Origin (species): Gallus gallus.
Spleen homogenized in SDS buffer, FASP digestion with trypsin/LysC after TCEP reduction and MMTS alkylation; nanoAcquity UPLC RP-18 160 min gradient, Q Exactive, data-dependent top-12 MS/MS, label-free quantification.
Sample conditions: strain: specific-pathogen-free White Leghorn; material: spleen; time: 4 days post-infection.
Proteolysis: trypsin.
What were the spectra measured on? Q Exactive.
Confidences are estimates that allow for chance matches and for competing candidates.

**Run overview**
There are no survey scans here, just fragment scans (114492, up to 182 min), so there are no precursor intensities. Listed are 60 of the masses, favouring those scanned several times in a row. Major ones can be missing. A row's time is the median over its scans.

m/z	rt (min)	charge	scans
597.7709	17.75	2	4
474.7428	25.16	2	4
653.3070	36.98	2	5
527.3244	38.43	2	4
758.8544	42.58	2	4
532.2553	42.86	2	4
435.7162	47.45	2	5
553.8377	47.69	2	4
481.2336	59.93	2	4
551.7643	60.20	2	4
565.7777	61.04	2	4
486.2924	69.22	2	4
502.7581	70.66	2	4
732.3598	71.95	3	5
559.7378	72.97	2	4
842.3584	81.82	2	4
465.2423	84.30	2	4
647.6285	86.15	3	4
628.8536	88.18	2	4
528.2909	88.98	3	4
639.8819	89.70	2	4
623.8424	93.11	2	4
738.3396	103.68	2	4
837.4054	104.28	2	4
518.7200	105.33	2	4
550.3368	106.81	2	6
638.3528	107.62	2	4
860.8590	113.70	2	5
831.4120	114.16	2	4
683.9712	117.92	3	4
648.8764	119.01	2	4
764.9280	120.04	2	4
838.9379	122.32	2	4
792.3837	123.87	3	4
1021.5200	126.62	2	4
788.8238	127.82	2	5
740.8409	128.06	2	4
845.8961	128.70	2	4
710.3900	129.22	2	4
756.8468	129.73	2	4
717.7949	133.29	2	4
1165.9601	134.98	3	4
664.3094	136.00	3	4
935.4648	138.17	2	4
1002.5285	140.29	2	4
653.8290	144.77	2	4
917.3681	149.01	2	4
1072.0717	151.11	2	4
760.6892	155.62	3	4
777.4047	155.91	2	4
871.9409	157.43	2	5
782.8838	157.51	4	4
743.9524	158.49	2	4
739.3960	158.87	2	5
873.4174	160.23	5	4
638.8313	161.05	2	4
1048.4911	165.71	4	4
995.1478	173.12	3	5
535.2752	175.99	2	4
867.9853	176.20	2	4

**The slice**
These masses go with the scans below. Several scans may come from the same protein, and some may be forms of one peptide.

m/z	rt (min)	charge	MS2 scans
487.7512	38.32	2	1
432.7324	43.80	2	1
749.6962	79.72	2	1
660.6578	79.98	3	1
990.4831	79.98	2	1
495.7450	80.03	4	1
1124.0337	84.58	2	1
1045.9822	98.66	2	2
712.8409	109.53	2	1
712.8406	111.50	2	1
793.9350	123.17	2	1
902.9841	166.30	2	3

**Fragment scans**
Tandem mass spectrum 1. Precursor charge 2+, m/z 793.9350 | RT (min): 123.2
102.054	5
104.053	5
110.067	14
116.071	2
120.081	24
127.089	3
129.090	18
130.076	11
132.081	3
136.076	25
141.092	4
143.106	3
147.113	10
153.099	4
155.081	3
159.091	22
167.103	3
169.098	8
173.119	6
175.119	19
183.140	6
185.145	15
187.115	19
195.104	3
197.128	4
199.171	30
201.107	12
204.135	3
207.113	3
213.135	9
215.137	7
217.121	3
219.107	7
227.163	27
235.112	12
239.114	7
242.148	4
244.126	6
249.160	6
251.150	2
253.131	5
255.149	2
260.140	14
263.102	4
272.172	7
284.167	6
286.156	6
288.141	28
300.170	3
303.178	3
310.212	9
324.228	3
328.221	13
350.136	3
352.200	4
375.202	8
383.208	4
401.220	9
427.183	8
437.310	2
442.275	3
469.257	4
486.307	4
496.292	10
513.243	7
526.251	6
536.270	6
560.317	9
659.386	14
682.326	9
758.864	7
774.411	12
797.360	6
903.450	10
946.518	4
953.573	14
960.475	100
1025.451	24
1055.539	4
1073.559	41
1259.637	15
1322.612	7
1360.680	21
Peptide: LITWIGEDVSGLQR
Confidence: 0.90
Alternative assignments: none found
Source protein: Coactosin-like protein (COTL1, C7G537)
Annotated peaks: 102.054 E immonium | 159.091 W immonium | 175.119 y_1 | 303.178 y_2 | 310.212 b_3-H2O | 328.221 b_3 | 383.208 int ITW-H2O | 401.220 int ITW | 496.292 b_4-H2O | 560.317 y_5 | 659.386 y_6 | 774.411 y_7 | 903.450 y_8 | 960.475 y_9 | 1055.539 y_10-H2O | 1073.559 y_10 | 1259.637 y_11 | 1360.680 y_12

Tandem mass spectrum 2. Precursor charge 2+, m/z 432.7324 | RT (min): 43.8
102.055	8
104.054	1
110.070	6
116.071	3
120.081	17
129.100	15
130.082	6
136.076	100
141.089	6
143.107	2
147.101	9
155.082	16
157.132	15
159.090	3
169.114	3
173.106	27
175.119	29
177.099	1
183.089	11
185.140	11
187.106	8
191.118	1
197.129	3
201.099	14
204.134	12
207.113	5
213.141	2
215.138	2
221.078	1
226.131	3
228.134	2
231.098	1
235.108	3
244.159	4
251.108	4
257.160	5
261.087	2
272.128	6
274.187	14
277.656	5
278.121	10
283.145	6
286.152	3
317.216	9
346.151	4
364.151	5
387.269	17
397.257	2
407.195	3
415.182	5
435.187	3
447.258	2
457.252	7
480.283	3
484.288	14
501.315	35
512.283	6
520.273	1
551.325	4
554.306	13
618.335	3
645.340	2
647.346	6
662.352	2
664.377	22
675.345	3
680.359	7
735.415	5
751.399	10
Peptide: EAYNLVR
Confidence: 0.99
Alternative assignments: none found
Source protein: Coactosin-like protein (COTL1, C7G537)
Annotated peaks: 102.055 a_1 | 136.076 Y immonium | 175.119 y_1 | 207.113 int AY-CO | 228.134 int NL | 235.108 int AY | 257.160 y_2-NH3 | 274.187 y_2 | 364.151 b_3 | 387.269 y_3 | 484.288 y_4-NH3 | 501.315 y_4 | 647.346 y_5-NH3 | 664.377 y_5 | 735.415 y_6

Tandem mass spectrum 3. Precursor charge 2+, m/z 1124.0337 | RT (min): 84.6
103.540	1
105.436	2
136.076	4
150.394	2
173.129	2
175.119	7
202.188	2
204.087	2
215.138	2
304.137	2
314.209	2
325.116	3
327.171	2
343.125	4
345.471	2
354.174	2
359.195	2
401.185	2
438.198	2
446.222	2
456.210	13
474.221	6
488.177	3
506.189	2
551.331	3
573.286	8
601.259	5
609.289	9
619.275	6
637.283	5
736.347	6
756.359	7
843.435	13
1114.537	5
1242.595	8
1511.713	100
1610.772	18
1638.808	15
Peptide: YN[+0.9840]GSTIVPGDQGVDYETFKR
Confidence: 0.90
Alternative assignments: none found
Source protein: Coactosin-like protein (COTL1, C7G537)
Annotated peaks: 136.076 Y immonium | 175.119 y_1 | 215.138 int TI | 314.209 int TIV | 359.195 int GSTI | 506.189 b_5-H2O | 551.331 y_4 | 609.289 a_6 | 619.275 b_6-H2O | 637.283 b_6 | 736.347 b_7 | 756.359 y_13++ | 843.435 y_6 | 1114.537 y_9 | 1242.595 y_10 | 1511.713 y_13 | 1610.772 y_14

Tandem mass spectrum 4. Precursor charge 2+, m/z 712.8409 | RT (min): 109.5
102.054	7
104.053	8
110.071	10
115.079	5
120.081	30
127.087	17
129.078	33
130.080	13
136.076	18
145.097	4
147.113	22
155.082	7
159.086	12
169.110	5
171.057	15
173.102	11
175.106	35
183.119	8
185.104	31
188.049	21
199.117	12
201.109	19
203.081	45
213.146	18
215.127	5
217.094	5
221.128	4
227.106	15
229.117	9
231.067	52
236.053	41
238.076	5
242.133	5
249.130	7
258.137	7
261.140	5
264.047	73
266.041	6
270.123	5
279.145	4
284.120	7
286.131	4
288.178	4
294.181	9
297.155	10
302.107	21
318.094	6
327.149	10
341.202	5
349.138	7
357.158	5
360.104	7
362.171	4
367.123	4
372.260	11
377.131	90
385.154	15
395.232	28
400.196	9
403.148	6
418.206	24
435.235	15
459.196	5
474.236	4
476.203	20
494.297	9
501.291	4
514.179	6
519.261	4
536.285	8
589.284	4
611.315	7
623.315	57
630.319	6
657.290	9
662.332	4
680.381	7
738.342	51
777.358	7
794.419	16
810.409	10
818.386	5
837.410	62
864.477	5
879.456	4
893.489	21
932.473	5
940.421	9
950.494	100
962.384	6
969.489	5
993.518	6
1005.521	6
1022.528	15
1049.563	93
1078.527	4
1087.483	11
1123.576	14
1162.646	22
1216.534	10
Peptide: DDATEVNWVTFK
Confidence: 0.90
Alternative assignments: none found
Source protein: Coactosin-like protein (COTL1, C7G537)
Annotated peaks: 102.054 E immonium | 120.081 F immonium | 147.113 y_1 | 294.181 y_2 | 395.232 y_3 | 403.148 b_4 | 494.297 y_4 | 514.179 b_5-H2O | 680.381 y_5 | 794.419 y_6 | 893.489 y_7 | 1022.528 y_8 | 1123.576 y_9
Apparently also in the isolation window: NC[+45.9877]IVLVDSTPYR, charge 2, m/z 713.34; its peaks: 264.047 b_2 | 377.131 b_3 | 435.235 y_3 | 476.203 b_4 | 536.285 y_4 | 589.284 b_5 | 623.315 y_5 | 738.342 y_6 | 837.410 y_7 | 950.494 y_8 | 1049.563 y_9 | 1162.646 y_10

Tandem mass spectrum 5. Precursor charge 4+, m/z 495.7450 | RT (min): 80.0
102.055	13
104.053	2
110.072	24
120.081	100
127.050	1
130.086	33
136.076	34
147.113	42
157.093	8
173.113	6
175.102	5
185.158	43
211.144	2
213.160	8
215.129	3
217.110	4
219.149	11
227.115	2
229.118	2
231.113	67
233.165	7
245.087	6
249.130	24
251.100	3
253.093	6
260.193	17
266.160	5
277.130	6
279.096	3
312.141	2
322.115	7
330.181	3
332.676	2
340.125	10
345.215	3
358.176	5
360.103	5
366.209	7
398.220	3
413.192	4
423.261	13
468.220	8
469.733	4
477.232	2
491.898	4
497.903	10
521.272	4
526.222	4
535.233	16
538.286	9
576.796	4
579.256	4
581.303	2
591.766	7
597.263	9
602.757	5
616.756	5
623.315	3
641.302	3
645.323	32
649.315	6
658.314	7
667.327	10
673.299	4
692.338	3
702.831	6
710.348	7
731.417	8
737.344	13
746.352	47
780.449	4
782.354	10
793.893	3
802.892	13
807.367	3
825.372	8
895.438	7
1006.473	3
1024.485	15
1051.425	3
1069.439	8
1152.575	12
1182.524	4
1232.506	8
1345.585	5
Peptide: EFVISDHKELDEDYIK
Confidence: 0.99
Alternative assignments: none found
Source protein: Coactosin-like protein (COTL1, C7G537)
Annotated peaks: 102.055 a_1 | 110.072 H immonium | 120.081 F immonium | 130.086 y_1-NH3 | 136.076 Y immonium | 147.113 y_1 | 213.160 int VI | 229.118 int LD | 253.093 int DH | 260.193 y_2 | 266.160 int HK | 279.096 int DY | 322.115 int SDH-H2O | 340.125 int SDH | 358.176 b_3-H2O | 360.103 int DED | 423.261 y_3 | 468.220 int SDHK | 469.733 b_8-H2O++ | 497.903 y_12+++ | 538.286 y_4 | 576.796 y_9++ | 645.323 y_10++ | 649.315 y_5-H2O | 667.327 y_5 | 702.831 y_11++ | 737.344 y_12-H2O++ | 746.352 y_12++ | 782.354 y_6 | 793.893 y_13-H2O++ | 802.892 y_13++ | 895.438 y_7 | 1006.473 y_8-H2O | 1024.485 y_8 | 1152.575 y_9

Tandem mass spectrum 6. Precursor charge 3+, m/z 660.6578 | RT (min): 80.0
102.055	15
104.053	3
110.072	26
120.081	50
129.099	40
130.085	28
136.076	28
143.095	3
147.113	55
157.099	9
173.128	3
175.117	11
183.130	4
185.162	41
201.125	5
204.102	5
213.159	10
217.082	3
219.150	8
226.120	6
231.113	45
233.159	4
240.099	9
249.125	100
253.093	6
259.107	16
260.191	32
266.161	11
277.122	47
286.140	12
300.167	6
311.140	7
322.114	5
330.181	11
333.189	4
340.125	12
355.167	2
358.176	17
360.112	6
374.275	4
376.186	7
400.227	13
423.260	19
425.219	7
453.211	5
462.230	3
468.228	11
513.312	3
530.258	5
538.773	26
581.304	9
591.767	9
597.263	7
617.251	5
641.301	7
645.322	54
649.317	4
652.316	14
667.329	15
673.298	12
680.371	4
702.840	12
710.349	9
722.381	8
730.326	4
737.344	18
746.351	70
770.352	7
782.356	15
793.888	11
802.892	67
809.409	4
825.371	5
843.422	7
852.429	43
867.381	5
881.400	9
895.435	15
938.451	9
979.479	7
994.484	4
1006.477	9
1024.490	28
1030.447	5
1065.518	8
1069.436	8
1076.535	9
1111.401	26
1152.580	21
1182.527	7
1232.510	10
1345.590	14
The same neutral mass as scan 5, in a different charge state and at about the same time. Recurring here: that scan's y_6, y_7, y_8, y_9, y_10++, y_11++, y_12++ and y_13++.
Peptide: EFVISDHKELDEDYIK
Confidence: 0.99
Alternative assignments: none found
Source protein: Coactosin-like protein (COTL1, C7G537)
Annotated peaks: 102.055 a_1 | 110.072 H immonium | 120.081 F immonium | 130.085 y_1-NH3 | 136.076 Y immonium | 147.113 y_1 | 173.128 int IS-CO | 201.125 int IS | 213.159 int VI | 249.125 a_2 | 253.093 int DH | 259.107 b_2-H2O | 266.161 int HK | 322.114 int SDH-H2O | 340.125 int SDH | 358.176 b_3-H2O | 376.186 b_3 | 423.260 y_3 | 453.211 int ISDH | 645.322 y_10++ | 649.317 y_5-H2O | 667.329 y_5 | 702.840 y_11++ | 737.344 y_12-H2O++ | 746.351 y_12++ | 770.352 b_13-H2O++ | 782.356 y_6 | 793.888 y_13-H2O++ | 802.892 y_13++ | 843.422 y_14-H2O++ | 852.429 y_14++ | 895.435 y_7 | 1006.477 y_8-H2O | 1024.490 y_8 | 1152.580 y_9

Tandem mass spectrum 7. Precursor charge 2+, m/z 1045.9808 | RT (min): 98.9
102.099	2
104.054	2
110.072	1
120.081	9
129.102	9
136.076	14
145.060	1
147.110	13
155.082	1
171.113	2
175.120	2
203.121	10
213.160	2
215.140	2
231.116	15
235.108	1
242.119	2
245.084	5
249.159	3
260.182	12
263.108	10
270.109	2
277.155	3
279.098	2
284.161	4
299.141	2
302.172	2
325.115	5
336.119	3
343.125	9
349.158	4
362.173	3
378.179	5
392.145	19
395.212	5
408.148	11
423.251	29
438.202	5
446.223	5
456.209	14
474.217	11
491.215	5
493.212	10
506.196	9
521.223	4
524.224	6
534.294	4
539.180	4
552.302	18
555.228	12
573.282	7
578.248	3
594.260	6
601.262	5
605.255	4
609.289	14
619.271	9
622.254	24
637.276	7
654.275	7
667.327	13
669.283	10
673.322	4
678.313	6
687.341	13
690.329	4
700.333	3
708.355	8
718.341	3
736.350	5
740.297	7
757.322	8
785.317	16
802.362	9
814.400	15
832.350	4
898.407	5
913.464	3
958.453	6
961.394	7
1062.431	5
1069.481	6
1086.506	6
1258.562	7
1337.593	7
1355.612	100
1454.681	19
Against scan 3, this peptide measures about 156.11 Da lighter. Recurring here: scan 3's b_6 and b_7. Moved by the same mass, divided by the ion's charge: that scan's y_6 to 687.341 (y_5 here), y_9 to 958.453 (y_8 here), y_10 to 1086.506 (y_9 here), y_13 to 1355.612 (y_12 here), y_13++ to 678.313 (y_12++ here).
Peptide: YN[+0.9840]GSTIVPGDQGVDYETFK
Confidence: 0.98
Alternative assignments: none found
Source protein: Coactosin-like protein (COTL1, C7G537)
Annotated peaks: 120.081 F immonium | 129.102 y_1-H2O | 136.076 Y immonium | 147.110 y_1 | 270.109 int PGD | 277.155 y_2-NH3 | 279.098 b_2 | 284.161 int STI-H2O | 302.172 int STI | 336.119 b_3 | 609.289 a_6 | 619.271 b_6-H2O | 637.276 b_6 | 678.313 y_12++ | 687.341 y_5 | 708.355 a_7 | 718.341 b_7-H2O | 736.350 b_7 | 802.362 y_6 | 958.453 y_8 | 1069.481 y_9-NH3 | 1086.506 y_9 | 1258.562 y_11 | 1337.593 y_12-H2O | 1355.612 y_12 | 1454.681 y_13

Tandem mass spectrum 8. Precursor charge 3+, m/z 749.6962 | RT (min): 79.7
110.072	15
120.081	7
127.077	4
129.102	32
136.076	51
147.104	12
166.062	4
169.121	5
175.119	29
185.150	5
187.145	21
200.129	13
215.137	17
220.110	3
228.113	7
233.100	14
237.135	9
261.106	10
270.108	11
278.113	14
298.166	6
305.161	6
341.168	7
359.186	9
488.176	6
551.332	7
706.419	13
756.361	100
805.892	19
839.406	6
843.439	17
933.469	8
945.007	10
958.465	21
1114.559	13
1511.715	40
Peptide: YNGSTIVPGDQGVDYETFKR as its M+1 isotope
Confidence: 0.90
Alternative assignments: none found
Source protein: Coactosin-like protein (COTL1, C7G537)
Annotated peaks: 120.081 F immonium | 136.076 Y immonium | 175.119 y_1 | 270.108 int PGD | 278.113 b_2 | 551.332 y_4 | 756.361 y_13++ | 805.892 y_14++ | 843.439 y_6 | 958.465 y_7 | 1114.559 y_9 | 1511.715 y_13

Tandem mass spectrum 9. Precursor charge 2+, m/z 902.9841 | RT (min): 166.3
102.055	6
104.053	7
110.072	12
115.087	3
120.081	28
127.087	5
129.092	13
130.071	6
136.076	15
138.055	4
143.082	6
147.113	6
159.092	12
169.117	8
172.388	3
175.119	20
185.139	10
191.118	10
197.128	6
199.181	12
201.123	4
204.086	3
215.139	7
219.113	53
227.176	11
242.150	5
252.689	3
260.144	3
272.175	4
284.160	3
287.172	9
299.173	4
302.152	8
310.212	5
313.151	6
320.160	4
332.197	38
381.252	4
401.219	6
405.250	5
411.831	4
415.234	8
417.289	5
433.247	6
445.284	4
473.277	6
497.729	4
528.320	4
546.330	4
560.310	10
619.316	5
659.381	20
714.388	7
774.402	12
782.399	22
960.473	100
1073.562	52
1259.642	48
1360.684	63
Compared with scan 1, this peptide measures about 218.10 Da heavier. Shared peaks include scan 1's y_1, y_5, y_6, y_7, y_9, y_10, y_11 and y_12. Moved by the same mass: scan 1's b_3 to 546.330 (b_5 here).
Peptide: FALITWIGEDVSGLQR
Confidence: 0.99
Alternative assignments: none found
Source protein: Coactosin-like protein (COTL1, C7G537)
Annotated peaks: 102.055 E immonium | 120.081 F immonium | 159.092 W immonium | 175.119 y_1 | 191.118 a_2 | 197.128 int IT-H2O | 199.181 int LI-CO | 215.139 int IT | 219.113 b_2 | 227.176 int LI | 242.150 int LQ | 299.173 int GLQ | 332.197 b_3 | 401.219 int ITW | 445.284 b_4 | 473.277 y_4 | 528.320 b_5-H2O | 546.330 b_5 | 560.310 y_5 | 659.381 y_6 | 714.388 b_6-H2O | 774.402 y_7 | 960.473 y_9 | 1073.562 y_10 | 1259.642 y_11 | 1360.684 y_12

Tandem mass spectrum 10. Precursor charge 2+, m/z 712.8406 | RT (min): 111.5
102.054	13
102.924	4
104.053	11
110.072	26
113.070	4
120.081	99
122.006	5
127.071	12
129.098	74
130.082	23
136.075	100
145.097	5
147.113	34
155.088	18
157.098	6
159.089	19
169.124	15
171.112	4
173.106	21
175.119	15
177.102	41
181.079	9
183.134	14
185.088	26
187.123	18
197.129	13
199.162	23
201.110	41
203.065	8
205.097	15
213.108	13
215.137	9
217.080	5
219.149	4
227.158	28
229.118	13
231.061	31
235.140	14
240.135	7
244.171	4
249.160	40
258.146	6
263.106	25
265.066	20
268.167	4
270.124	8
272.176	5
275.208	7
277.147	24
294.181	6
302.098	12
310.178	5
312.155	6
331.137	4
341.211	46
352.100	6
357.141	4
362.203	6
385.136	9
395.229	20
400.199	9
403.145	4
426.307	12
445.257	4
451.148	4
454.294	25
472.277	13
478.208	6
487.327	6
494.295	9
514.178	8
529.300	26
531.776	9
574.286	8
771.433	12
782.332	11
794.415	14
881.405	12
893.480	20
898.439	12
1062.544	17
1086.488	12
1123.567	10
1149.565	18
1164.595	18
Same precursor as scan 4, but 2 min later. Recurring here: scan 4's b_4, y_1, y_2, y_3, y_4, y_6, y_7 and y_9.
Peptide: DDATEVNWVTFK
Confidence: 0.99
Alternative assignments: none found
Source protein: Coactosin-like protein (COTL1, C7G537)
Annotated peaks: 102.054 E immonium | 120.081 F immonium | 147.113 y_1 | 159.089 W immonium | 203.065 a_2 | 231.061 b_2 | 294.181 y_2 | 302.098 b_3 | 385.136 b_4-H2O | 395.229 y_3 | 400.199 int VNW | 403.145 b_4 | 494.295 y_4 | 514.178 b_5-H2O | 794.415 y_6 | 893.480 y_7 | 1123.567 y_9

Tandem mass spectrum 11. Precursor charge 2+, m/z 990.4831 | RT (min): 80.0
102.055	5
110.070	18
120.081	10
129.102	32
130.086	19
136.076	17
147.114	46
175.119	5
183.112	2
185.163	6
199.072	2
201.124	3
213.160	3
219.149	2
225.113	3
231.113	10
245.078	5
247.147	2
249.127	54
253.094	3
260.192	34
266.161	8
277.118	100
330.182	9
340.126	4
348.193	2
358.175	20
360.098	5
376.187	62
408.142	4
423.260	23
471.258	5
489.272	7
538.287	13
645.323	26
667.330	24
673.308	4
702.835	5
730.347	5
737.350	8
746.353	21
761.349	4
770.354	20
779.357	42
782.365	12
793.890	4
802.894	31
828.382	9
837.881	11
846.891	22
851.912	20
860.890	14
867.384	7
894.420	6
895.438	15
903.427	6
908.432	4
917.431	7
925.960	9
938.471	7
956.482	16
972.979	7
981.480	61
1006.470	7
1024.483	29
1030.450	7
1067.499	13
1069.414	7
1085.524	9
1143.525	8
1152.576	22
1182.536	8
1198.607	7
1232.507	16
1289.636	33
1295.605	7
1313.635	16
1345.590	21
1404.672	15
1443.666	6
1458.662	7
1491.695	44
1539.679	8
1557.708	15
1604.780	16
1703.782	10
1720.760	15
Same neutral mass as scan 6, in a different charge state and at about the same time. Recurring here: scan 6's y_5, y_7, y_8, y_9, y_10++, y_11++, y_12++ and y_13++.
Peptide: EFVISDHKELDEDYIK
Confidence: 0.99
Alternative assignments: none found
Source protein: Coactosin-like protein (COTL1, C7G537)
Annotated peaks: 102.055 a_1 | 110.070 H immonium | 120.081 F immonium | 129.102 y_1-H2O | 130.086 y_1-NH3 | 136.076 Y immonium | 147.114 y_1 | 183.112 int IS-H2O | 185.163 int VI-CO | 201.124 int IS | 213.160 int VI | 245.078 int DE | 253.094 int DH | 266.161 int HK | 277.118 b_2 | 340.126 int SDH | 348.193 a_3 | 358.175 b_3-H2O | 376.187 b_3 | 408.142 int EDY | 423.260 y_3 | 471.258 b_4-H2O | 489.272 b_4 | 538.287 y_4 | 645.323 y_10++ | 667.330 y_5 | 702.835 y_11++ | 737.350 y_12-H2O++ | 746.353 y_12++ | 770.354 b_13-H2O++ | 779.357 b_13++ | 793.890 y_13-H2O++ | 802.894 y_13++ | 828.382 b_7 | 860.890 b_14++ | 895.438 y_7 | 908.432 b_15-H2O++ | 917.431 b_15++ | 925.960 y_15++ | 938.471 b_8-H2O | 956.482 b_8 | 981.480 prec-H2O++ | 1006.470 y_8-H2O | 1024.483 y_8 | 1085.524 b_9 | 1152.576 y_9 | 1198.607 b_10 | 1289.636 y_10 | 1313.635 b_11 | 1404.672 y_11 | 1491.695 y_12 | 1557.708 b_13 | 1604.780 y_13 | 1720.760 b_14

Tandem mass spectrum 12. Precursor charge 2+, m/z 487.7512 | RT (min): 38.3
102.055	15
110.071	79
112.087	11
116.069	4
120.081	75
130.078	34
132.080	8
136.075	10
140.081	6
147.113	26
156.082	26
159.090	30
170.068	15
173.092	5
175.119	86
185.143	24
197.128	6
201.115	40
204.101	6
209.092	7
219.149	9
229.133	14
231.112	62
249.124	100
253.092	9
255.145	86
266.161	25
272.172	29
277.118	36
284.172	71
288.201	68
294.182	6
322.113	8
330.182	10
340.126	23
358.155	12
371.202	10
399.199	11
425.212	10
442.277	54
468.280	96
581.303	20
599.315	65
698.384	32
Against scan 11, this peptide measures about 1005.46 Da lighter. Shared peaks include that scan's b_2 and y_1. Shifted by that mass: that scan's y_10 to 284.172 (y_2 here), y_11 to 399.199 (y_3 here), y_13 to 599.315 (y_5 here).
Peptide: EFVISDHK
Confidence: 0.98
Alternative assignments: none found
Source protein: Coactosin-like protein (COTL1, C7G537)
Annotated peaks: 102.055 a_1 | 110.071 H immonium | 120.081 F immonium | 147.113 y_1 | 249.124 a_2 | 266.161 y_2-H2O | 277.118 b_2 | 284.172 y_2 | 322.113 int SDH-H2O | 340.126 int SDH | 399.199 y_3 | 581.303 y_5-H2O | 599.315 y_5 | 698.384 y_6

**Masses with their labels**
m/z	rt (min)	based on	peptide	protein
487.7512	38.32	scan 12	EFVISDHK	COTL1
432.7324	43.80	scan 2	EAYNLVR	COTL1
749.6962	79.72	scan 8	YNGSTIVPGDQGVDYETFKR as its M+1 isotope	COTL1
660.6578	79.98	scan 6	EFVISDHKELDEDYIK	COTL1
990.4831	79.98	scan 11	EFVISDHKELDEDYIK	COTL1
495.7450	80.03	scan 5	EFVISDHKELDEDYIK	COTL1
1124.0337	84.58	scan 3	YN[+0.9840]GSTIVPGDQGVDYETFKR	COTL1
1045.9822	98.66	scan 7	YN[+0.9840]GSTIVPGDQGVDYETFK	COTL1
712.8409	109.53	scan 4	DDATEVNWVTFK	COTL1
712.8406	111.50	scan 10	DDATEVNWVTFK	COTL1
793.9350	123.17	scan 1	LITWIGEDVSGLQR	COTL1
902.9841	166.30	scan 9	FALITWIGEDVSGLQR	COTL1

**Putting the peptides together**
- Scans 1, 2, 3, 4, 5, 6, 7, 8, 9, 10, 11 and 12: 8 peptides of Coactosin-like protein (COTL1, C7G537). These scans cover residues 12-50, 76-91 and 111-126 of its 142 residues.